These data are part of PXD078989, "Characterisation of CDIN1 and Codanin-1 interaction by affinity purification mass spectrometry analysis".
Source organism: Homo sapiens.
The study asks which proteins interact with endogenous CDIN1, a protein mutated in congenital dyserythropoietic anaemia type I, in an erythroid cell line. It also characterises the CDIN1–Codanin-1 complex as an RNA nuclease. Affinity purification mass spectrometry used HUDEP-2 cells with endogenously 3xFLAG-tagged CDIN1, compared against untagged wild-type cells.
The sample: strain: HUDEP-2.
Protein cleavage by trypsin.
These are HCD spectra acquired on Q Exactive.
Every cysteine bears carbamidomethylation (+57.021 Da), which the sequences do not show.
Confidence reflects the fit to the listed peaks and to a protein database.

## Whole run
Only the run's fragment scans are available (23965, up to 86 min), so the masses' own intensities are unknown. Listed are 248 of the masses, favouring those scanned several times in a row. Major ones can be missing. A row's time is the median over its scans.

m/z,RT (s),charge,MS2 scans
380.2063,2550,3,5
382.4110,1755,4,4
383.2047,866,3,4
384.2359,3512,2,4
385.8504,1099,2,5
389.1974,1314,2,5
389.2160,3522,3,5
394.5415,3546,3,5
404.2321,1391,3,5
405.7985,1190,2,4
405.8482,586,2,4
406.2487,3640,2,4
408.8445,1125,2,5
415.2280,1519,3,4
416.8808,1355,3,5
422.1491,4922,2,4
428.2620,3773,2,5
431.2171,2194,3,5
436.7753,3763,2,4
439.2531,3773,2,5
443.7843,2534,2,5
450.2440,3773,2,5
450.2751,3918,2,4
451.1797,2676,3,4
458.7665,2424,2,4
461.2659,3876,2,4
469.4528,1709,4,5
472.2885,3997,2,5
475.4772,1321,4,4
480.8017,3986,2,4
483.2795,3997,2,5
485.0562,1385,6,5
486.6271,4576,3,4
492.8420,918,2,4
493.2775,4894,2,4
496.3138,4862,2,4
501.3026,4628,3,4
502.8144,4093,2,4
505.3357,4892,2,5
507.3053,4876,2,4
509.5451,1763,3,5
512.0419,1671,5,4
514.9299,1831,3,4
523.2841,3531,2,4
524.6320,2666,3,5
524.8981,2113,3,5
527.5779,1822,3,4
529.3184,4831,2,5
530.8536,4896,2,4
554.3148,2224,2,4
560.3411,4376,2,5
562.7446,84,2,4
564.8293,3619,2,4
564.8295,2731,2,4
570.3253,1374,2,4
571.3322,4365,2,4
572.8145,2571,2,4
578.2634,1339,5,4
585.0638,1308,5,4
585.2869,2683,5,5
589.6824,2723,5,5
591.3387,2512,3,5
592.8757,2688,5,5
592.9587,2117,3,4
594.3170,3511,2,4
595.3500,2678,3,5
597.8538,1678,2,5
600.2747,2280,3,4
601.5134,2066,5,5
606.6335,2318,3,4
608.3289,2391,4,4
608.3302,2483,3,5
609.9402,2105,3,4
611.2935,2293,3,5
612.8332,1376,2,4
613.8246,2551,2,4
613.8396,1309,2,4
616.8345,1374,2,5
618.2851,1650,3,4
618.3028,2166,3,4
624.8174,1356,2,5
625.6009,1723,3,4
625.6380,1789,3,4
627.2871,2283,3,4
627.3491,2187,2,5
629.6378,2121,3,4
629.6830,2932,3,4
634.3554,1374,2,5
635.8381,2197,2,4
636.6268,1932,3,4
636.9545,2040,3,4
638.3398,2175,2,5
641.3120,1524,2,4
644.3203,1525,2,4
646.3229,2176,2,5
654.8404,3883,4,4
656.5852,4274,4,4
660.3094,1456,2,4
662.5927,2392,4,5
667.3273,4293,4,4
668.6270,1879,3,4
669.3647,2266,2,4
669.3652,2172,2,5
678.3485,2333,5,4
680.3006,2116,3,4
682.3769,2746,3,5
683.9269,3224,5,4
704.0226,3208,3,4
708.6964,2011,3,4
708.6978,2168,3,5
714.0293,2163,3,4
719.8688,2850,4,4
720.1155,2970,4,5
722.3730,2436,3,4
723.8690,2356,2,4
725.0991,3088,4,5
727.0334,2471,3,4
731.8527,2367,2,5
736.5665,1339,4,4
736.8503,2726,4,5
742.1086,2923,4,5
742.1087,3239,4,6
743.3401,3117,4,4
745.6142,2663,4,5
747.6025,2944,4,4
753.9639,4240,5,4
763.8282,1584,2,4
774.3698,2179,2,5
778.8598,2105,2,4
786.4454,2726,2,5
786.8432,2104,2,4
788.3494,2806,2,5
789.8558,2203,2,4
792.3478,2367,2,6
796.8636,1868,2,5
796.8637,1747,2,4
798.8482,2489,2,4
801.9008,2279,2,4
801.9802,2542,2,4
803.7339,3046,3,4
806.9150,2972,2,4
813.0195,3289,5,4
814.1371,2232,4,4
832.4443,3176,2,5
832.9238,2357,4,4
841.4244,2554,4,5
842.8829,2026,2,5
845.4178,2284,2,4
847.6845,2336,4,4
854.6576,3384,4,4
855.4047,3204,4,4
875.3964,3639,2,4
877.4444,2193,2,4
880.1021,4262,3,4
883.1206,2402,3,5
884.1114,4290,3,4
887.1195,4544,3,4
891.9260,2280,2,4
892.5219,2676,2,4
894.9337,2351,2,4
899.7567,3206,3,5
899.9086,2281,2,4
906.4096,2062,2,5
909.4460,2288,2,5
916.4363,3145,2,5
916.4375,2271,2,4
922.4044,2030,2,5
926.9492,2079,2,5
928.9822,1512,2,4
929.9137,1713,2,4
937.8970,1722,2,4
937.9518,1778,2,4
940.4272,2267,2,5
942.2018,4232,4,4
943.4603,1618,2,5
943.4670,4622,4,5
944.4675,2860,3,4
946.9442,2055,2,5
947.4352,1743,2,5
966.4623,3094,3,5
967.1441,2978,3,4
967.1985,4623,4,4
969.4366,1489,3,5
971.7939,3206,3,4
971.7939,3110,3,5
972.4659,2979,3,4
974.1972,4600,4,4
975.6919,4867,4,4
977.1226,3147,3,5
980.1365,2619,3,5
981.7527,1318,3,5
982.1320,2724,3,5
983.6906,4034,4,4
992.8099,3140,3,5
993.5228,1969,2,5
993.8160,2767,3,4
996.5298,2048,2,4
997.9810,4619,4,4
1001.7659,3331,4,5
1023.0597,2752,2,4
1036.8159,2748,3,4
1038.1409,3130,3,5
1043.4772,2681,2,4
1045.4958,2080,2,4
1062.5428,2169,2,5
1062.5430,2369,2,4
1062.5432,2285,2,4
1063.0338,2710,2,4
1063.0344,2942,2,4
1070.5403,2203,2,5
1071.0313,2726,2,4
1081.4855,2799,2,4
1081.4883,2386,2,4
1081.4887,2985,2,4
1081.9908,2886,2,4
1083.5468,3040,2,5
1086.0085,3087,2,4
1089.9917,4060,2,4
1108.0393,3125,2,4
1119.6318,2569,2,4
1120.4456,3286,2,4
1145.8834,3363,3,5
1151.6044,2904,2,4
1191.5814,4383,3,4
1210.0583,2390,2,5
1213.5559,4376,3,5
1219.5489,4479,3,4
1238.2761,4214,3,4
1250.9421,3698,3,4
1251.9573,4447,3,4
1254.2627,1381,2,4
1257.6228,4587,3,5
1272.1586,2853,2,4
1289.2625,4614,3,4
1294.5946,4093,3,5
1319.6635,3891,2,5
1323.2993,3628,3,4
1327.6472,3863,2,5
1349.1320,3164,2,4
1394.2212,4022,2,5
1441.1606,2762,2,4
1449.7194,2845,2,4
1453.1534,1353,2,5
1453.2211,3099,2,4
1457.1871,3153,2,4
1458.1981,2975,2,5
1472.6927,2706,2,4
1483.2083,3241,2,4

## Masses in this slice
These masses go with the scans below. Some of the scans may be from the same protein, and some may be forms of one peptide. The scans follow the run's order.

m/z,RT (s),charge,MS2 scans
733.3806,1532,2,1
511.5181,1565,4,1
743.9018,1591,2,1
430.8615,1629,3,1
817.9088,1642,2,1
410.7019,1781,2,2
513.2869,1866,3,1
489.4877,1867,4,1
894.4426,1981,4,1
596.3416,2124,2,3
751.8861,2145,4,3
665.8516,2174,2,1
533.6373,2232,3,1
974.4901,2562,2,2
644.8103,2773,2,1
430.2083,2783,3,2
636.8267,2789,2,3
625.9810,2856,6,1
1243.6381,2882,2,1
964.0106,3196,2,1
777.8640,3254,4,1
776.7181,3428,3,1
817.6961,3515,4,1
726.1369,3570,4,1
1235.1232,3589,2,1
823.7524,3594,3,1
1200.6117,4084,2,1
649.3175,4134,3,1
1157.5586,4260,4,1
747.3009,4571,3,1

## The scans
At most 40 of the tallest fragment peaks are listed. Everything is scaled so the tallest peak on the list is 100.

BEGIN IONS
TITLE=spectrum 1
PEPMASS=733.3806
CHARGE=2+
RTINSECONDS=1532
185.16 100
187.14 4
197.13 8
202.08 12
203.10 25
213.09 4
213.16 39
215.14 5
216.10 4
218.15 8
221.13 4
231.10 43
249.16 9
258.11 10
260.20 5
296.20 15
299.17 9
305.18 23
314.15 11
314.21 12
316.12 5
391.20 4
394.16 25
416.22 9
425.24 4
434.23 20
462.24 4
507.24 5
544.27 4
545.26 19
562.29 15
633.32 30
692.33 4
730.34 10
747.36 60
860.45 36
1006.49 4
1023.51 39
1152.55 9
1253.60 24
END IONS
Peak assignments:
- y2 +AK, 218.15
- y3 +S, 305.18
- y4 +E, 434.23
- y5 +Q, 562.29
- y6 +A, 633.32
- y7 +N, 747.36
- y8 +L, 860.45
- y9 +Y, 1023.51
- y10 +E, 1152.55
- y11 +T, 1253.60
- b2 +VI, 213.16
- b3 +T, 314.21
- y4-H2O, 416.22
- y5-H2O, 544.27
- y5-NH3, 545.26
- y7-NH3, 730.34
- y9-NH3, 1006.49
- b3-H2O, 296.20
- b4-H2O, 425.24
- a2, 185.16
- int(IT-CO), 187.14
- int(IT-H2O), 197.13
- int(TE-CO), 203.10
- int(TE-H2O), 213.09
- int(IT), 215.14
- int(TE), 231.10
- int(QE), 258.11
- int(LNA), 299.17
- int(NAQ), 314.15
- int(YLN), 391.20
- int(TEY), 394.16
- int(YLNA), 462.24
- int(ITEY), 507.24
Best hit: VITEYLNAQESAK [confident, 99%]
Protein: Staphylococcal nuclease domain-containing protein 1 (SND1, Q7KZF4)

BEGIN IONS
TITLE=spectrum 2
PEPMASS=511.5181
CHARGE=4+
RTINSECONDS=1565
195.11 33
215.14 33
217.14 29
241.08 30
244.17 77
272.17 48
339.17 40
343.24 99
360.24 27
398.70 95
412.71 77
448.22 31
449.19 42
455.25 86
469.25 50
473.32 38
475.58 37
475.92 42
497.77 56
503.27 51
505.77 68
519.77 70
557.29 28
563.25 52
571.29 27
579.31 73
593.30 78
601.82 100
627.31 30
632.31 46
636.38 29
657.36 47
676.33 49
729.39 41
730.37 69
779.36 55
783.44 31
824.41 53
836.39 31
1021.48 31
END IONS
Peak assignments:
- y3 +PVK, 343.24
- y6 +EEE, 730.37
- y8++ +FK, 503.27
- b5++, 339.17
- b6 +F, 824.41
- b6++, 412.71
- b7++ +I, 469.25
- b8++ +T, 519.77
- b9++ +F, 593.30
- b10++ +K, 657.36
- y4-NH3, 455.25
- y10-NH3++, 601.82
- int(IT), 215.14
Best hit: RRGFCFITFKEEEPVK [probable, 90%]
Protein: Heterogeneous nuclear ribonucleoprotein D0 (HNRNPD, Q14103)

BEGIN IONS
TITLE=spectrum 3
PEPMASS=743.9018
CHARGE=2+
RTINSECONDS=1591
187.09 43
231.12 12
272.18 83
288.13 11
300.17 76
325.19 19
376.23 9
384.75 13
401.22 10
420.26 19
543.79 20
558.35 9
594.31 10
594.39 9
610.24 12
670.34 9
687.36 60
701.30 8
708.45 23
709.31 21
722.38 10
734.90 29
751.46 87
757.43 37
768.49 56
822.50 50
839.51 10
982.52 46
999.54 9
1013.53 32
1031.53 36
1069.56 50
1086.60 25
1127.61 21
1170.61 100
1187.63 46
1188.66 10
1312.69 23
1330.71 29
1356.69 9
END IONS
Peak assignments:
- y4, 558.35
- y6 +PL, 768.49
- y6++, 384.75
- y7 +A, 839.51
- y7++, 420.26
- y8 +C, 999.54
- y9 +S, 1086.60
- y9++, 543.79
- y10 +T, 1187.63
- y11++ +W, 687.36
- b2 +LW, 300.17
- b3 +T, 401.22
- b11, 1312.69
- y6-NH3, 751.46
- y6-NH3++, 376.23
- y7-NH3, 822.50
- y8-NH3, 982.52
- y9-NH3, 1069.56
- y10-NH3, 1170.61
- y11-NH3, 1356.69
- a2, 272.18
- p-H2O++, 734.90
- int(WT), 288.13
- int(PLN), 325.19
Best hit: LWTSCAPLNIRR [confident, 99%]
Protein: Influenza virus NS1A-binding protein (IVNS1ABP, Q9Y6Y0)

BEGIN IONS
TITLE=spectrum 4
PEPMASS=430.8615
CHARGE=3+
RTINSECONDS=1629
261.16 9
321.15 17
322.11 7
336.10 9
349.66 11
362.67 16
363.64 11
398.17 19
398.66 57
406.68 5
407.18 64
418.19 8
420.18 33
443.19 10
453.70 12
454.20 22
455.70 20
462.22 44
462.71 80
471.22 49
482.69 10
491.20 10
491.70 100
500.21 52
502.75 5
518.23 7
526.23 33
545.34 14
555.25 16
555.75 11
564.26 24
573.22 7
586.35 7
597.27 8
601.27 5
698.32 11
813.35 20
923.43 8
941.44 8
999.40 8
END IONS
Peak assignments:
- y2 +NK, 261.16
- y8, 941.44
- y8++, 471.22
- y10++ +GE, 564.26
- y8-H2O, 923.43
- y8-H2O++, 462.22
- y8-NH3++, 462.71
- y10-H2O++, 555.25
- y10-NH3++, 555.75
Best hit: YGEPGEVFINK with a calcium ion in place of two protons (+37.947 Da); the site is not settled [unlikely, 25%]
Protein: Splicing factor, proline- and glutamine-rich (SFPQ, P23246), if the peptide is right

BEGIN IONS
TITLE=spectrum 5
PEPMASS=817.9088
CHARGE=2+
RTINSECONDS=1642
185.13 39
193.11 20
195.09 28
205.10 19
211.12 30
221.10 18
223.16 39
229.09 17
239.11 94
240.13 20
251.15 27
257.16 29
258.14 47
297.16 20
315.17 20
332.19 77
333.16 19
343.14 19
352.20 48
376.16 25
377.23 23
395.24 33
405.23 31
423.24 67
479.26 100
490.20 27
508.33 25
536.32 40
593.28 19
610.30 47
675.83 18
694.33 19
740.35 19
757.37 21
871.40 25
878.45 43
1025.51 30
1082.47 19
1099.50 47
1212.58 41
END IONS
Peak assignments:
- y3 +GQK, 332.19
- y4 +F, 479.26
- y5 +M, 610.30
- y6 +F, 757.37
- y7 +N, 871.40
- y9 +NN, 1099.50
- y10 +L, 1212.58
- b2 +AI, 185.13
- b4 +TH, 423.24
- b5 +L, 536.32
- b8 +NNN, 878.45
- b9 +F, 1025.51
- y2-H2O, 257.16
- y2-NH3, 258.14
- y3-NH3, 315.17
- y5-NH3, 593.28
- y6-NH3, 740.35
- y9-NH3, 1082.47
- b4-H2O, 405.23
- a4, 395.24
- a5, 508.33
- int(FG), 205.10
- int(TH-CO), 211.12
- int(TH-H2O), 221.10
- int(HL-CO), 223.16
- int(NN), 229.09
- int(TH), 239.11
- int(HL), 251.15
- int(FGQ), 333.16
- int(NNN), 343.14
- int(ITH), 352.20
- int(NNF), 376.16
- int(NNNF), 490.20
Best hit: AITHLNNNFMFGQK [confident, 99%]
Protein: Heterogeneous nuclear ribonucleoprotein L (HNRNPL, P14866)

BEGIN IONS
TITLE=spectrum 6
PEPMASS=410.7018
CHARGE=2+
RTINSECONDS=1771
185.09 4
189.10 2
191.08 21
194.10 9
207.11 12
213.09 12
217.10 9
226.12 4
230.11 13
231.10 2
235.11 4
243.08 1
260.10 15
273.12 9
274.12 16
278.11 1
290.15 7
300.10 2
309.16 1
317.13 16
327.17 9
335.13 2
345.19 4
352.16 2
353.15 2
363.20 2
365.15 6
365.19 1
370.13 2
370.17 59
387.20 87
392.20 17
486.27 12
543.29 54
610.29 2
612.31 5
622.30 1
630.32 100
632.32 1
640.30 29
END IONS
Peak assignments:
- y2 +DR, 290.15
- y3 +P, 387.20
- y4 +V, 486.27
- y5 +G, 543.29
- y6 +S, 630.32
- b1 +(+43.01)-F, 191.08
- b2 +S, 278.11
- b3 +G, 335.13
- y2-NH3, 273.12
- y3-NH3, 370.17
- y6-H2O, 612.31
- b2-H2O, 260.10
- b3-H2O, 317.13
- int(PD-CO), 185.09
- int(PD), 213.09
Best hit: (+43.01)-FSGVPDR [probable, 90%]

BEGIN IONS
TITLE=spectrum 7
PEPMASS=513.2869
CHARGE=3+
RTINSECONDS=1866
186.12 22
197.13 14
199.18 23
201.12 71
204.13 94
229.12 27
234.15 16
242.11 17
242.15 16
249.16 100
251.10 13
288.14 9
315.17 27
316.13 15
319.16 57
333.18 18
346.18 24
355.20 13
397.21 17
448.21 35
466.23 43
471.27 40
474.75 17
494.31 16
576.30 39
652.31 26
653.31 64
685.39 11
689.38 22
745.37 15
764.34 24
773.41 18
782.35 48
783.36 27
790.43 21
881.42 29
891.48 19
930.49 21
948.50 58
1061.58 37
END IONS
Peak assignments:
- y2 +GK, 204.13
- y3 +E, 333.18
- y4 +D, 448.21
- y5 +K, 576.30
- y6 +L, 689.38
- y7 +T, 790.43
- y8 +T, 891.48
- y9 +G, 948.50
- y9++, 474.75
- y10 +L, 1061.58
- y2-H2O, 186.12
- y3-H2O, 315.17
- y7-NH3, 773.41
- y9-H2O, 930.49
- b3-H2O, 346.18
- a2, 249.16
- int(SI), 201.12
- int(YS), 251.10
Best hit: LYSILGTTLKDEGK [confident, 99%]
Protein: WD repeat-containing protein 1 (WDR1, O75083)
Likely interfering peptide: AAVEWFDGK, charge 2, m/z 511.75; its peaks: b3 242.15, y3 319.16, y4 466.23, y5 652.31

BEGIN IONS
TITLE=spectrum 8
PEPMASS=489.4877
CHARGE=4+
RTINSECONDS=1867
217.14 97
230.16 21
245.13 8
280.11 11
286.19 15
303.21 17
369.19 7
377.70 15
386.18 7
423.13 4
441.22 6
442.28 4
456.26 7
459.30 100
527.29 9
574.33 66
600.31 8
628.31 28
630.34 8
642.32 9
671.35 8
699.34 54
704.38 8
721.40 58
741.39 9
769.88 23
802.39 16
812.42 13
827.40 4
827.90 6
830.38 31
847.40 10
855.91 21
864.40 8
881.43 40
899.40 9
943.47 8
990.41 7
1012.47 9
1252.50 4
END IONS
Peak assignments:
- y2 +KR, 303.21
- y4 +GV, 459.30
- y4++, 230.16
- y5 +D, 574.33
- y6 +F, 721.40
- y7 +C, 881.43
- y7++, 441.22
- y8 +M, 1012.47
- y13++, 769.88
- y14++ +N(+0.98), 827.40
- y15++ +G, 855.91
- b2 +ML, 245.13
- b9, 943.47
- y2-NH3, 286.19
- y4-NH3, 442.28
- y6-NH3, 704.38
- y7-NH3, 864.40
- y15-NH3++, 847.40
- a2, 217.14
- int(GN(+0.98)GR), 386.18
- int(CFD), 423.13
- int(GRLE), 456.26
- y14++ isotope, 827.90
Best hit: MLGN(+0.98)GRLEAMCFDGVKR [confident, 98%]
Protein: Eukaryotic translation initiation factor 1A, X-chromosomal (EIF1AX, P47813)

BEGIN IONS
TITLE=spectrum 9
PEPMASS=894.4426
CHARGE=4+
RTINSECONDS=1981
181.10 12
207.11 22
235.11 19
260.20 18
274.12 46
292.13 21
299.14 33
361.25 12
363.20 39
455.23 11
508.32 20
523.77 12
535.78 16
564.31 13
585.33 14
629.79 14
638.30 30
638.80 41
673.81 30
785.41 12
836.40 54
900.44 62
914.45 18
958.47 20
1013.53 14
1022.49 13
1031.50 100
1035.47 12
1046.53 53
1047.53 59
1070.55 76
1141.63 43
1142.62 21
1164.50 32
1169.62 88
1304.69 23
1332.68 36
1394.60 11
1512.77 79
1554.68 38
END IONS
Peak assignments:
- y2 +LK, 260.20
- y9, 1013.53
- y10 +G, 1070.55
- y10++, 535.78
- b11, 1046.53
- b11 isotope, 1047.53
Best hit: ISLGSSIDSVSEGPLLSEGSLSEEEGDQDGQPLLK picked at isotope +2 [possible, 60%]
Protein: Centrosome-associated protein 350 (CEP350, Q5VT06), if the peptide is right

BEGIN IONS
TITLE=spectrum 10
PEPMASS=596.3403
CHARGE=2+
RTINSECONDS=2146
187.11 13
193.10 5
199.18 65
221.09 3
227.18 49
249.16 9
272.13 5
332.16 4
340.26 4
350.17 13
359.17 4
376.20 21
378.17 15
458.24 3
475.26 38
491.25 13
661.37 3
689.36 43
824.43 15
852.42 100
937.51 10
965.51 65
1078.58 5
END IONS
Peak assignments:
- y6, 852.42
- y7 +I, 965.51
- y8 +L, 1078.58
- b2 +IL, 227.18
- b3 +I, 340.26
- a2, 199.18
Best hit: ILIQERYEK [probable, 90%]
Protein: Splicing factor 3A subunit 1 (SF3A1, Q15459)

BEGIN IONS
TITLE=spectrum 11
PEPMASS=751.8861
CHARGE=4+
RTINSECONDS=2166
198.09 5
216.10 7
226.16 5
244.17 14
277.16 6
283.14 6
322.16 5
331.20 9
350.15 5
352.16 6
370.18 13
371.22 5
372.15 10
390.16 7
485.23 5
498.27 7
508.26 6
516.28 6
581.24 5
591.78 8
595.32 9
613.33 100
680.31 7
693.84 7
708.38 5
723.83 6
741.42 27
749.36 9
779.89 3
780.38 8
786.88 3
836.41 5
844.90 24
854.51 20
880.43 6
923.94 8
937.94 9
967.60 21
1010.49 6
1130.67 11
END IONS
Peak assignments:
- y4, 508.26
- y5++ +G, 283.14
- b8, 613.33
- y2-NH3, 216.10
- b8-H2O, 595.32
Best hit: SAAGAAALALTVDLPPASSEARNSAFGFQGR(+0.98) [unlikely, 30%]; or SAAGAAALALTVDLPPASSEARN(+0.98)SAFGFQGR [unlikely, 5%]
The peaks do not settle the modification site.
Protein: Tumor necrosis factor ligand superfamily member 9 (TNFSF9, P41273), if the peptide is right

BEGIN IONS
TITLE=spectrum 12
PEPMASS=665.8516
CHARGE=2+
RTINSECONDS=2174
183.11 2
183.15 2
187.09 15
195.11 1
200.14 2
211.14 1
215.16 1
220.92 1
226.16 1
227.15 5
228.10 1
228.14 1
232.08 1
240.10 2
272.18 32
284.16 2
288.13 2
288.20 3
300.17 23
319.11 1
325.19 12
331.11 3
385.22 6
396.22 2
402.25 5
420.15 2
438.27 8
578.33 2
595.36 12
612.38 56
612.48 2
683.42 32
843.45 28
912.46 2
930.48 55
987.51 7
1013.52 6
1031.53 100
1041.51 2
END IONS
Compared with scan 3, this peptide measures about 156.10 Da lighter. The peaks in common include scan 3's b2. Moved by the same mass: that scan's y4 to 402.25 (y3 here), y6 to 612.38 (y5 here), y7 to 683.42 (y6 here), y8 to 843.45 (y7 here), y9 to 930.48 (y8 here).
Peak assignments:
- y2 +IR, 288.20
- y3 +N, 402.25
- y5 +PL, 612.38
- y6 +A, 683.42
- y7 +C, 843.45
- y8 +S, 930.48
- y9 +T, 1031.53
- b2 +LW, 300.17
- y3-NH3, 385.22
- y5-NH3, 595.36
- y8-H2O, 912.46
- y9-H2O, 1013.52
- a2, 272.18
- int(PL-CO), 183.15
- int(LN-CO), 200.14
- int(PL), 211.14
- int(LN), 228.14
- int(CA), 232.08
- int(WT), 288.13
- int(SCA), 319.11
- int(PLN), 325.19
- int(APLN), 396.22
- int(TSCA), 420.15
- int(PLNI), 438.27
Best hit: LWTSCAPLNIR [confident, 99%]
Protein: Influenza virus NS1A-binding protein (IVNS1ABP, Q9Y6Y0)

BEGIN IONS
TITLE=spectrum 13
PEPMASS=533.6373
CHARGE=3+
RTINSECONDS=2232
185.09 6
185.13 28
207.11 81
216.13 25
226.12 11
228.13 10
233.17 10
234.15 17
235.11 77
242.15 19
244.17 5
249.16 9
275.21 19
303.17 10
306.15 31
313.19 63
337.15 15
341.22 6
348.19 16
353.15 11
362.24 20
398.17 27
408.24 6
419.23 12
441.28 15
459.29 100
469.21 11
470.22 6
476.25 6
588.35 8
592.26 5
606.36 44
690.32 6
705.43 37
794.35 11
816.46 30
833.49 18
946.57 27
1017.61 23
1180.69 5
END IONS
Peak assignments:
- y2 +KK, 275.21
- y3 +S, 362.24
- y4 +P, 459.29
- y5 +F, 606.36
- y6 +V, 705.43
- y7 +Q, 833.49
- y8 +L, 946.57
- y9 +A, 1017.61
- y10 +Y, 1180.69
- b2 +AI, 185.13
- b3 +Y, 348.19
- b4 +A, 419.23
- y4-H2O, 441.28
- y5-H2O, 588.35
- y7-NH3, 816.46
- y7-H2O++, 408.24
- int(PS), 185.09
- int(YA-CO), 207.11
- int(SK), 216.13
- int(QV), 228.13
- int(YA), 235.11
- int(LQ), 242.15
- int(AYA), 306.15
- int(ALQ), 313.19
- int(LQV), 341.22
- int(YAY), 398.17
- int(YAYA), 469.21
- int(YALQ), 476.25
Best hit: AIYAYALQVFPSKK [confident, 99%]
Protein: Pre-mRNA-processing factor 6 (PRPF6, O94906)

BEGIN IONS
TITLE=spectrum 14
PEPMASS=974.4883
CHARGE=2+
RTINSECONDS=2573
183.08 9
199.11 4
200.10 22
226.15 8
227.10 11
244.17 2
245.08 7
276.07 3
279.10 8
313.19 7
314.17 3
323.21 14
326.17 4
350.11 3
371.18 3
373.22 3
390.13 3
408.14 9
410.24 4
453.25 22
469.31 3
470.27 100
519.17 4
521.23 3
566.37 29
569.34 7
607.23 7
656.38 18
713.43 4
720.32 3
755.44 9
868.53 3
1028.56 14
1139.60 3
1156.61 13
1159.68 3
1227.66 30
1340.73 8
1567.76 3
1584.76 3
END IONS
Peak assignments:
- y3 +PTR, 373.22
- y4 +P, 470.27
- y5 +V, 569.34
- y6 +S, 656.38
- y7 +V, 755.44
- y8 +L, 868.53
- y9 +C, 1028.56
- y10 +Q, 1156.61
- y11 +A, 1227.66
- y12 +I, 1340.73
- b2 +AQ, 200.10
- b5 +YDE, 607.23
- b6 +I, 720.32
- y4-NH3, 453.25
- y10-NH3, 1139.60
- y14-NH3, 1567.76
- b2-NH3, 183.08
- int(PT), 199.11
- int(DE), 245.08
- int(YD), 279.10
- int(IAQ), 313.19
- int(EIA), 314.17
- int(YDE-H2O), 390.13
- int(YDE), 408.14
- int(YDEI), 521.23
Best hit: AQYDEIAQCLVSVPPTR picked at isotope +1 [confident, 99%]
Protein: CDAN1-interacting nuclease 1 (CDIN1, Q9Y2V0)

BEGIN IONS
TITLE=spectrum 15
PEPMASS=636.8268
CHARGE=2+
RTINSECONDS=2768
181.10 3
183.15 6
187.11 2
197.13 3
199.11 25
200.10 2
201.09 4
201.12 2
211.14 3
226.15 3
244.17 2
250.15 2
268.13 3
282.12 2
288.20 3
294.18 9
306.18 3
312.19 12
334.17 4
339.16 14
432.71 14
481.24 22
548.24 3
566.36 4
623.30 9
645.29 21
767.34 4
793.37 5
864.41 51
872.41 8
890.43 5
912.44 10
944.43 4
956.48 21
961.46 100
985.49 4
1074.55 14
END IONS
Peak assignments:
- y8, 864.41
- y9 +P, 961.46
- y10 +L, 1074.55
- b2 +TP, 199.11
- b3 +L, 312.19
- b9, 956.48
- y2-H2O, 200.10
- y2-NH3, 201.09
- y9-NH3, 944.43
- b2-H2O, 181.10
- b3-H2O, 294.18
- int(PL-CO), 183.15
- int(PL), 211.14
- int(PPE(+21.98)LAD), 645.29
Best hit: TPLPPELADVQA, carrying a sodium ion in place of a proton (+21.982 Da) at an undetermined site [possible, 40%]
Protein: Zinc finger protein 706 (ZNF706, Q9Y5V0), if the peptide is right

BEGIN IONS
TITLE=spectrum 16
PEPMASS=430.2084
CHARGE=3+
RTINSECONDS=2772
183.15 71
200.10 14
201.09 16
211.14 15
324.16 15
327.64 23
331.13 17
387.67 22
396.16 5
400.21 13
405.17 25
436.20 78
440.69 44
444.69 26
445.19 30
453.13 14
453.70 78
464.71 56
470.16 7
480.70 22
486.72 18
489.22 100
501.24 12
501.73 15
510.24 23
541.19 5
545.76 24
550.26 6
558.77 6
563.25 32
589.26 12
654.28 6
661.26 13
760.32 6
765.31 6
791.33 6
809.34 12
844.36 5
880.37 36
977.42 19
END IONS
Peak assignments:
- y4, 470.16
- y5 +A, 541.19
- y6 +L, 654.28
- y8 +PE, 880.37
- y9 +P, 977.42
- y2-H2O, 200.10
- y2-NH3, 201.09
- y4-NH3, 453.13
- y7-H2O, 765.31
Best hit: TPLPPELADVQA plus a calcium ion in place of two protons (+37.947 Da), site not determined [possible, 40%]
Protein: Zinc finger protein 706 (ZNF706, Q9Y5V0), if the peptide is right

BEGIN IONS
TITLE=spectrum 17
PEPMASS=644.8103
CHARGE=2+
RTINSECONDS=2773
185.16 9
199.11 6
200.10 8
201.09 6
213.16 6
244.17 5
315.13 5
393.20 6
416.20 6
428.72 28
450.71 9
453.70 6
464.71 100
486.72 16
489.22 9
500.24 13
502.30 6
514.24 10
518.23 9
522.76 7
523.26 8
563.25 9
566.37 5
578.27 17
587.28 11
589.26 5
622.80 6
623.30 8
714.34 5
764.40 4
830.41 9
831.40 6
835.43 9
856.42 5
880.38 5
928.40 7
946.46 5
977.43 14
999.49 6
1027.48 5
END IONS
Peak assignments:
- y8, 880.38
- y9 +P, 977.43
- b2 +TP, 199.11
- y2-H2O, 200.10
- y2-NH3, 201.09
Best hit: TPLPPELADVQA plus a calcium ion in place of two protons (+37.947 Da), site not determined [possible, 40%]
Protein: Zinc finger protein 706 (ZNF706, Q9Y5V0), if the peptide is right

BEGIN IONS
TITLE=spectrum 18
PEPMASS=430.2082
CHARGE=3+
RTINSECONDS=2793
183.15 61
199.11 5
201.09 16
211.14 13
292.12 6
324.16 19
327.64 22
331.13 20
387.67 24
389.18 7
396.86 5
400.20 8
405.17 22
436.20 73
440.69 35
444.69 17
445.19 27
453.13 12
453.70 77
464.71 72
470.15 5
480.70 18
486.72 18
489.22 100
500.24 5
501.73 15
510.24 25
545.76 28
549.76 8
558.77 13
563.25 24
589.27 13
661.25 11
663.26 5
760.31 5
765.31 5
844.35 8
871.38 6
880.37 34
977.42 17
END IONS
Peak assignments:
- y4, 470.15
- y8, 880.37
- y9 +P, 977.42
- b2 +TP, 199.11
- y2-NH3, 201.09
- y4-NH3, 453.13
- y7-H2O, 765.31
Best hit: TPLPPELADVQA and a calcium ion in place of two protons (+37.947 Da), position not fixed by the fragments [possible, 40%]
Protein: Zinc finger protein 706 (ZNF706, Q9Y5V0), if the peptide is right

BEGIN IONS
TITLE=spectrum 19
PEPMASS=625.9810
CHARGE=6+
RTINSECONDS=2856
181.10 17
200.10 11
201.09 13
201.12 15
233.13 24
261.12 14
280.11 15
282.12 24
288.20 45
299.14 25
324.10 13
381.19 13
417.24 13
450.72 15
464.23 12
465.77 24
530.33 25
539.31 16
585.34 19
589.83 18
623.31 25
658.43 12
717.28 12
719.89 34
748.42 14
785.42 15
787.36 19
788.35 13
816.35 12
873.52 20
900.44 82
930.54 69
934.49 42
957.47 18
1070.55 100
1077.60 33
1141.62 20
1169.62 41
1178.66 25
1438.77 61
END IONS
Peak assignments: none
Best hit: unidentified

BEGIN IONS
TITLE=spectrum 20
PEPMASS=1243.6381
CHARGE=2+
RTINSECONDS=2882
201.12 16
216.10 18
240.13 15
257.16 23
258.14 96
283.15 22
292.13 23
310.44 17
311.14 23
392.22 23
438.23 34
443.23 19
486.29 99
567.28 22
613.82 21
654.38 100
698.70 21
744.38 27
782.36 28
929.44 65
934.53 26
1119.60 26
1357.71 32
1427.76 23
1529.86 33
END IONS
Peak assignments:
- y3 +YQK, 438.23
- y4 +E, 567.28
- y6 +SQ, 782.36
- y7 +F, 929.44
- b6, 744.38
- b12, 1357.71
- y2-H2O, 257.16
- y2-NH3, 258.14
- b11-H2O++, 613.82
- int(LS), 201.12
- int(SQ), 216.10
- int(YQ), 292.13
Best hit: QRFPSQSQATLLSIFSQEYQK [probable, 90%]
Protein: CDAN1-interacting nuclease 1 (CDIN1, Q9Y2V0)

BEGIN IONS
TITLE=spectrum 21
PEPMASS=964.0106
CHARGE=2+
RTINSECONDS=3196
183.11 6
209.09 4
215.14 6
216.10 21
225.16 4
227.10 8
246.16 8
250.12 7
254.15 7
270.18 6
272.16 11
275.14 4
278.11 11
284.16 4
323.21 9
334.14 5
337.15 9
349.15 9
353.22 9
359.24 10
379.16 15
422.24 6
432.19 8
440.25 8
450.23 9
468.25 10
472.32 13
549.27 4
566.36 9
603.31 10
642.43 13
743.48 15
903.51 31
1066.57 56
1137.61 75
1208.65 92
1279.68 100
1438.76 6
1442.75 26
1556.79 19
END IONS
Peak assignments:
- y2 +AR, 246.16
- y3 +L, 359.24
- y4 +L, 472.32
- y6 +GL, 642.43
- y7 +T, 743.48
- y8 +C, 903.51
- y9 +Y, 1066.57
- y10 +A, 1137.61
- y11 +A, 1208.65
- y12 +A, 1279.68
- y13 +Y, 1442.75
- y14 +N, 1556.79
- b3 +VGL, 270.18
- b4-H2O, 353.22
- b5-NH3, 468.25
- int(LT), 215.14
- int(TN), 216.10
- int(NY-CO), 250.12
- int(GLT-H2O), 254.15
- int(GLT), 272.16
- int(NY), 278.11
- int(NYA), 349.15
- int(TNY), 379.16
- int(CTGL), 432.19
Best hit: VGLTNYAAAYCTGLLLAR [confident, 99%]
Protein: Large ribosomal subunit protein uL18 (RPL5, P46777)

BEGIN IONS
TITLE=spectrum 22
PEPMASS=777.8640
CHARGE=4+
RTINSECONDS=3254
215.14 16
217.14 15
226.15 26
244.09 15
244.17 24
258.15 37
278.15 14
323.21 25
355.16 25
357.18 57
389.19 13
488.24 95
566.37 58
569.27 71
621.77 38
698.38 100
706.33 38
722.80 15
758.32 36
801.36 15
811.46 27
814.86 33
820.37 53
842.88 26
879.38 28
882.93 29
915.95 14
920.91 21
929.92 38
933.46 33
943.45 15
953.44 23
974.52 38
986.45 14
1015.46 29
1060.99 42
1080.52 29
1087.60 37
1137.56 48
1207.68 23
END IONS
Peak assignments:
- y2 +MK, 278.15
- y4 +YQ, 569.27
- y5 +H, 706.33
- y6 +N, 820.37
- y7 +L, 933.46
- y8 +F, 1080.52
- y9 +G, 1137.56
- b13++, 722.80
- b14++ +A, 758.32
- b15++ +L, 814.86
- b16++ +E, 879.38
- b17++ +T, 929.92
- b18++ +L, 986.45
- y3-NH3, 389.19
- b3-H2O, 244.09
- b17-H2O++, 920.91
- int(SGL), 258.15
Best hit: SSSGLLEWESKSDALETLGFLNHYQMK with a calcium ion in place of two protons (+37.947 Da) (unlocalised) [possible, 40%]
Protein: Heterogeneous nuclear ribonucleoprotein L (HNRNPL, P14866), if the peptide is right

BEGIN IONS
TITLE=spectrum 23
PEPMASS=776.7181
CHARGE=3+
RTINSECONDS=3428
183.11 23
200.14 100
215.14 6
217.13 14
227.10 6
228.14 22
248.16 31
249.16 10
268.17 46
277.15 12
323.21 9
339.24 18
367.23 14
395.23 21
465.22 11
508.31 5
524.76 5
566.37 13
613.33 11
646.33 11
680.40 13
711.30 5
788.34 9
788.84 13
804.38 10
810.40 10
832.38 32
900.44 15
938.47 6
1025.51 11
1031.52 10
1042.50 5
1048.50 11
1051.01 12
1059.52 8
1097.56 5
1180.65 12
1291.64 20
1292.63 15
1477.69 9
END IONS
Peak assignments:
- y2 +TK, 248.16
- y3 +F, 395.23
- y4 +L, 508.31
- y6 +AT, 680.40
- y9 +SEE, 1025.51
- y13, 1477.69
- y19++, 1051.01
- b2 +NL, 228.14
- b10, 1059.52
- a2, 200.14
- a10, 1031.52
- int(LPG), 268.17
- int(PGLV), 367.23
Best hit: NLPGLVQEGEPFSEEATLFTK with a sodium ion in place of a proton (+21.982 Da); the site is not settled [possible, 40%]
Protein: Staphylococcal nuclease domain-containing protein 1 (SND1, Q7KZF4), if the peptide is right

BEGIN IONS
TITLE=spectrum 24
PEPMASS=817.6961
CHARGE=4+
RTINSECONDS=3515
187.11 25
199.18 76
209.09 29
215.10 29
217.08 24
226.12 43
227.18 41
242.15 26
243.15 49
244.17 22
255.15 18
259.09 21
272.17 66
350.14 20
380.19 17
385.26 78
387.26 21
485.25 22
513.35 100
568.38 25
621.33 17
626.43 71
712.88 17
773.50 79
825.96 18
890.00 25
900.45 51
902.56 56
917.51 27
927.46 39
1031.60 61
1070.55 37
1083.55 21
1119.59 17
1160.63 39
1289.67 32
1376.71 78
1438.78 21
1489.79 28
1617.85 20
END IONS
Peak assignments:
- y2 +PR, 272.17
- y3 +L, 385.26
- y4 +K, 513.35
- y5 +L, 626.43
- y6 +F, 773.50
- y6++, 387.26
- y7 +E, 902.56
- y8 +E, 1031.60
- y9 +E, 1160.63
- y10 +E, 1289.67
- y11 +S, 1376.71
- y12 +I, 1489.79
- y13 +Q, 1617.85
- y18++, 1119.59
- b2 +LL, 227.18
- b5 +NKV, 568.38
- b8 +DAY, 917.51
- b12++, 712.88
- b14++ +LL, 825.96
- b15++ +Q, 890.00
- y2-NH3, 255.15
- a2, 199.18
- int(VD-CO), 187.11
- int(VD), 215.10
- int(SE), 217.08
- int(IQ), 242.15
- int(NK), 243.15
- int(EE), 259.09
- int(DAY), 350.14
- int(EHL), 380.19
Best hit: LLNKVDAYIQEHLLQISEEEEFLKLPR [confident, 99%]
Protein: Influenza virus NS1A-binding protein (IVNS1ABP, Q9Y6Y0)

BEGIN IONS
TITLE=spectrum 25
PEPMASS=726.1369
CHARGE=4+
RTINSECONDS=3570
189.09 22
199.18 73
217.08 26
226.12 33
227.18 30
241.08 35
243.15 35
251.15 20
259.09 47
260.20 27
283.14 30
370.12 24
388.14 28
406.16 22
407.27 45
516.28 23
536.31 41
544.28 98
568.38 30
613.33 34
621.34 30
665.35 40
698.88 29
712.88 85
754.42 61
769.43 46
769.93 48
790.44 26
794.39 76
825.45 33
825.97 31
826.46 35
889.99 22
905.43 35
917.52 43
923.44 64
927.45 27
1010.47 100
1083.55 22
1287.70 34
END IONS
Against scan 24, this peptide measures about 366.24 Da lighter. Recurring here: scan 24's b2, b5, b8, b12++, b14++ and b15++. Shifted by that mass: that scan's y5 to 260.20 (y2 here), y6 to 407.27 (y3 here), y7 to 536.31 (y4 here), y8 to 665.35 (y5 here), y9 to 794.39 (y6 here).
Peak assignments:
- y2 +LK, 260.20
- y3 +F, 407.27
- y4 +E, 536.31
- y5 +E, 665.35
- y6 +E, 794.39
- y7 +E, 923.44
- y8 +S, 1010.47
- b2 +LL, 227.18
- b5 +NKV, 568.38
- b8 +DAY, 917.52
- b11 +IQE, 1287.70
- b12++ +H, 712.88
- b13++ +L, 769.43
- b14++ +L, 825.97
- b15++ +Q, 889.99
- y7-H2O, 905.43
- a2, 199.18
- int(SE-CO), 189.09
- int(SE), 217.08
- int(EE-H2O), 241.08
- int(NK), 243.15
- int(HL), 251.15
- int(EE), 259.09
- int(EEE-H2O), 370.12
- int(EEE), 388.14
- int(EEF), 406.16
- b13++ isotope, 769.93
Best hit: LLNKVDAYIQEHLLQISEEEEFLK [confident, 99%]
Protein: Influenza virus NS1A-binding protein (IVNS1ABP, Q9Y6Y0)

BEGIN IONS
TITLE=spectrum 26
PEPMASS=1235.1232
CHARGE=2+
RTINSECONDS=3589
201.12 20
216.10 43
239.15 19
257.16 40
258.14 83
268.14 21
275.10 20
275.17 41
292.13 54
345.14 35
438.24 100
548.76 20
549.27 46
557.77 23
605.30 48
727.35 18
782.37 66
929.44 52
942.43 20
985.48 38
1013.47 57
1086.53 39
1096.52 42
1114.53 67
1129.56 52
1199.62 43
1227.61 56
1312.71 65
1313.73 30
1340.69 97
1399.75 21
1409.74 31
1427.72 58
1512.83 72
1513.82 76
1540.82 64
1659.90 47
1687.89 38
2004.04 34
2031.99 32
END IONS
Compared with scan 20, this peptide measures about 17.03 Da lighter. The peaks in common include that scan's y3, y6 and y7. Moved by the same mass: scan 20's b6 to 727.35, b12 to 1340.69.
Peak assignments:
- y2 +QK, 275.17
- y3 +Y, 438.24
- y6 +SQE, 782.37
- y7 +F, 929.44
- y9 +SI, 1129.56
- b2 +(-17.03)-QR, 268.14
- b6, 727.35
- b8 +SQ, 942.43
- b9 +A, 1013.47
- b10 +T, 1114.53
- b10++, 557.77
- b11 +L, 1227.61
- b12 +L, 1340.69
- b13 +S, 1427.72
- b14 +I, 1540.82
- b15 +F, 1687.89
- b18 +SQE, 2031.99
- y2-H2O, 257.16
- y2-NH3, 258.14
- y4-H2O, 549.27
- b10-H2O, 1096.52
- b10-H2O++, 548.76
- b11-H2O++, 605.30
- b13-H2O, 1409.74
- a9, 985.48
- a10, 1086.53
- a11, 1199.62
- a12, 1312.71
- int(LS), 201.12
- int(SQ), 216.10
- int(YQ), 292.13
- int(SQE), 345.14
Best hit: (-17.03)-QRFPSQSQATLLSIFSQEYQK [confident, 99%]
Protein: CDAN1-interacting nuclease 1 (CDIN1, Q9Y2V0)

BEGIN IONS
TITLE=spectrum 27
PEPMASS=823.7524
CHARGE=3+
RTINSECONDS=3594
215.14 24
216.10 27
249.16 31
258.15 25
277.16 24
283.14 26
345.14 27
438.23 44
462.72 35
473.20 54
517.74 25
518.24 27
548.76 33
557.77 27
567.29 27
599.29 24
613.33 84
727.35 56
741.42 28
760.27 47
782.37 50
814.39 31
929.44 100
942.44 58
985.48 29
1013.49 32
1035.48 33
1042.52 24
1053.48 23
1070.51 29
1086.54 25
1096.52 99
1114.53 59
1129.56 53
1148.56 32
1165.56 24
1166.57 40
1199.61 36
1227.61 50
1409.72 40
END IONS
Same neutral mass as scan 26, at another charge and at about the same time. Recurring here: scan 26's b9, b10, b10++, b11, y3, y6, y7 and y9.
Peak assignments:
- y3 +YQK, 438.23
- y6 +SQE, 782.37
- y7 +F, 929.44
- y8 +I, 1042.52
- y9 +S, 1129.56
- b5, 599.29
- b6 +Q, 727.35
- b7 +S, 814.39
- b8 +Q, 942.44
- b9 +A, 1013.49
- b10 +T, 1114.53
- b10++, 557.77
- b11 +L, 1227.61
- y2-NH3, 258.15
- b8-H2O++, 462.72
- b10-H2O, 1096.52
- b10-H2O++, 548.76
- b13-H2O, 1409.72
- a9, 985.48
- a10, 1086.54
- a11, 1199.61
- int(TL), 215.14
- int(SQ), 216.10
- int(SQE), 345.14
Best hit: (-17.03)-QRFPSQSQATLLSIFSQEYQK [confident, 99%]
Protein: CDAN1-interacting nuclease 1 (CDIN1, Q9Y2V0)

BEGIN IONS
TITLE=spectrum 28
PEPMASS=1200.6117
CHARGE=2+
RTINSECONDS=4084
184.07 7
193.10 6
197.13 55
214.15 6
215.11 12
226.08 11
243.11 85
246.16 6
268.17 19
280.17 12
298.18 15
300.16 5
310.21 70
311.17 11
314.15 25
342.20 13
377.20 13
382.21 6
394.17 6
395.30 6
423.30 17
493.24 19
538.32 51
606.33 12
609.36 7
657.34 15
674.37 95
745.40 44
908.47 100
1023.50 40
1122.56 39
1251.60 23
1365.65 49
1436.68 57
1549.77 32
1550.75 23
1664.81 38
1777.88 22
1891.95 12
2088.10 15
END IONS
Peak assignments:
- y2 +AR, 246.16
- y3 +M, 377.20
- y6 +PSL, 674.37
- y7 +A, 745.40
- y8 +Y, 908.47
- y9 +D, 1023.50
- y10 +V, 1122.56
- y11 +E, 1251.60
- y12 +N, 1365.65
- y13 +A, 1436.68
- y14 +L, 1549.77
- y15 +D, 1664.81
- y16 +L, 1777.88
- b3 +NGA, 243.11
- b4 +A, 314.15
- y6-NH3, 657.34
- b3-NH3, 226.08
- b5-NH3, 394.17
- b6-NH3, 493.24
- b7-NH3, 606.33
- a3, 215.11
- int(PV), 197.13
- int(APV), 268.17
- int(PSL-H2O), 280.17
- int(PSL), 298.18
- int(DLA), 300.16
- int(PVL), 310.21
- int(LLD), 342.20
- int(PVLL), 423.30
- int(PVLLD), 538.32
Best hit: NGAAPVLLDLANEVDYAPSLMAR [confident, 99%]
Protein: CDAN1-interacting nuclease 1 (CDIN1, Q9Y2V0)

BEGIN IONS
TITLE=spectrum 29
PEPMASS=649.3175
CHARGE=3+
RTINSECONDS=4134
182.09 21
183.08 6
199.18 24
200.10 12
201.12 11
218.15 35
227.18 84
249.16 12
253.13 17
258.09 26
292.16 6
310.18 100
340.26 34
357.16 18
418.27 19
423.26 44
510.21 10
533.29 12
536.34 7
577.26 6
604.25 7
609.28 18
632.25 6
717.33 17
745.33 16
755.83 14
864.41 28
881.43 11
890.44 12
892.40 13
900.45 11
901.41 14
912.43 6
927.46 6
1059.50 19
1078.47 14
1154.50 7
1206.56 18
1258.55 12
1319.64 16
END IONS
Peak assignments:
- y2 +AK, 218.15
- y4 +SI, 418.27
- y5 +D, 533.29
- y8 +DE(+21.98)L, 912.43
- y9 +F, 1059.50
- y10 +F, 1206.56
- y11 +L, 1319.64
- b2 +QA, 200.10
- y2-NH3, 201.12
- y16-H2O++, 900.45
- b2-H2O, 182.09
- b2-NH3, 183.08
- b3-H2O, 253.13
- b5-H2O, 510.21
- b6-H2O, 609.28
- int(PCV), 357.16
Best hit: QAAPCVLFFDELDSIAK with a sodium ion in place of a proton (+21.982 Da); the site is not settled [probable, 90%]
Protein: Transitional endoplasmic reticulum ATPase (VCP, P55072)

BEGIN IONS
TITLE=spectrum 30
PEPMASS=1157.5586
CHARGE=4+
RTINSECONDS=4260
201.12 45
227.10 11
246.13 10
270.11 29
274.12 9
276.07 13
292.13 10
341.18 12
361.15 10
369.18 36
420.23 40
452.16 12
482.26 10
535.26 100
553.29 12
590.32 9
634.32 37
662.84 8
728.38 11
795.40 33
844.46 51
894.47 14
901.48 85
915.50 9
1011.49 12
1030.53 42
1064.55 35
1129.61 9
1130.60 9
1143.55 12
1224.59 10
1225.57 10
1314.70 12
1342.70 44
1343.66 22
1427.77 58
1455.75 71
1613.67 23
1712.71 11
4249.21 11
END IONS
Peak assignments:
- y3 +CIK, 420.23
- y4 +D, 535.26
- y5 +V, 634.32
- y7 +PL, 844.46
- y8 +G, 901.48
- y9 +Y, 1064.55
- y10 +C, 1224.59
- y13 +NDC, 1613.67
- y14 +V, 1712.71
- b2 +SI, 201.12
- b8, 915.50
- b9 +D, 1030.53
- b12 +PSQ, 1342.70
- b13 +I, 1455.75
- b13++, 728.38
- b12-H2O++, 662.84
- a13, 1427.77
- int(CI-CO), 246.13
- int(PDG), 270.11
- int(CI), 274.12
- int(DC), 276.07
- int(YQ), 292.13
- int(PDGV), 369.18
- int(YQC), 452.16
- int(PDGVL), 482.26
- int(PDGVLA), 553.29
Best hit: SIINSMLRDPSQIPDGVLANQVYQCIVNDCCYGPLVDCIK picked at isotope +2 [likely, 80%]; or SIINSMLRDPSQIPDGVLAN(+0.98)QVYQCIVNDCCYGPLVDCIK picked at isotope +1 [unlikely, 5%]
The 1 Da shift has two readings: isotope or deamidation.
Protein: CDAN1-interacting nuclease 1 (CDIN1, Q9Y2V0)

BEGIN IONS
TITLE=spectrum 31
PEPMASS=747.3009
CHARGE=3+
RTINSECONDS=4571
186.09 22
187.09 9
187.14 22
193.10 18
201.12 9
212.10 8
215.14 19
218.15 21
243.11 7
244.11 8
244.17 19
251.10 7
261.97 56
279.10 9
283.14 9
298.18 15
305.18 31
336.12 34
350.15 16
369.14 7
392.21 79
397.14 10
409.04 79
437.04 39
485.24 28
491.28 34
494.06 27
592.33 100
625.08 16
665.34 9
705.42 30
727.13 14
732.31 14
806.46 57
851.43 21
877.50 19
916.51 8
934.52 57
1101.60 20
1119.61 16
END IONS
Peak assignments: none
Best hit: not identified

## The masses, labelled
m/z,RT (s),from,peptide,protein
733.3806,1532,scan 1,VITEYLNAQESAK,SND1
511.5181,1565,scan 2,RRGFCFITFKEEEPVK,HNRNPD
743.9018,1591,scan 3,LWTSCAPLNIRR,IVNS1ABP
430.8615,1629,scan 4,YGEPGEVFINK with a calcium ion in place of two protons (+37.947 Da); the site is not settled (only a guess),"SFPQ, if the peptide is right"
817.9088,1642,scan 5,AITHLNNNFMFGQK,HNRNPL
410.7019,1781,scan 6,(+43.01)-FSGVPDR,-
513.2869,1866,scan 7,LYSILGTTLKDEGK,WDR1
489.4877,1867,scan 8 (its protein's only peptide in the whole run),MLGN(+0.98)GRLEAMCFDGVKR,EIF1AX (rests on one peptide)
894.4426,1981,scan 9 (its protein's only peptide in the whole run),ISLGSSIDSVSEGPLLSEGSLSEEEGDQDGQPLLK picked at isotope +2 (uncertain),"CEP350, if the peptide is right (rests on one peptide)"
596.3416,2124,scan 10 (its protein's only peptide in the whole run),ILIQERYEK,SF3A1 (rests on one peptide)
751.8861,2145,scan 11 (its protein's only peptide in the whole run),SAAGAAALALTVDLPPASSEARNSAFGFQGR(+0.98) (only a guess),"TNFSF9, if the peptide is right (rests on one peptide)"
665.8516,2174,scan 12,LWTSCAPLNIR,IVNS1ABP
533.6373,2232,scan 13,AIYAYALQVFPSKK,PRPF6
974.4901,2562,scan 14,AQYDEIAQCLVSVPPTR picked at isotope +1,CDIN1
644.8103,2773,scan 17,TPLPPELADVQA with a calcium ion in place of two protons (+37.947 Da); the site is not settled (only a guess),"ZNF706, if the peptide is right"
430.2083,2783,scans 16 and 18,TPLPPELADVQA with a calcium ion in place of two protons (+37.947 Da) (unlocalised) (only a guess),"ZNF706, if the peptide is right"
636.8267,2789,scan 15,TPLPPELADVQA with a sodium ion in place of a proton (+21.982 Da) (unlocalised) (only a guess),"ZNF706, if the peptide is right"
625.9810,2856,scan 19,unlabelled,-
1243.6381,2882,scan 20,QRFPSQSQATLLSIFSQEYQK,CDIN1
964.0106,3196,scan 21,VGLTNYAAAYCTGLLLAR,RPL5
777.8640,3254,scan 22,"SSSGLLEWESKSDALETLGFLNHYQMK plus a calcium ion in place of two protons (+37.947 Da), site not determined (only a guess)","HNRNPL, if the peptide is right"
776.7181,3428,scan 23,NLPGLVQEGEPFSEEATLFTK with a sodium ion in place of a proton (+21.982 Da); the site is not settled (only a guess),"SND1, if the peptide is right"
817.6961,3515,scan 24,LLNKVDAYIQEHLLQISEEEEFLKLPR,IVNS1ABP
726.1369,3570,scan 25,LLNKVDAYIQEHLLQISEEEEFLK,IVNS1ABP
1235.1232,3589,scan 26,(-17.03)-QRFPSQSQATLLSIFSQEYQK,CDIN1
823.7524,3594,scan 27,(-17.03)-QRFPSQSQATLLSIFSQEYQK,CDIN1
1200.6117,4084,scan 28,NGAAPVLLDLANEVDYAPSLMAR,CDIN1
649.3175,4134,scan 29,QAAPCVLFFDELDSIAK + a sodium ion in place of a proton (+21.982 Da) (site open),VCP
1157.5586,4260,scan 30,SIINSMLRDPSQIPDGVLANQVYQCIVNDCCYGPLVDCIK picked at isotope +2 (uncertain),CDIN1
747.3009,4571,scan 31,unlabelled,-

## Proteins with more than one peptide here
- Scans 3, 12, 24 and 25: 4 peptides of Influenza virus NS1A-binding protein (IVNS1ABP, Q9Y6Y0). These scans cover residues 149-175 and 491-502 of its 642 residues.
- Scans 14, 20, 26, 27, 28 and 30: 4 peptides of CDAN1-interacting nuclease 1 (CDIN1, Q9Y2V0). These scans cover residues 6-22, 30-50, 79-101 and 119-158 of its 281 residues.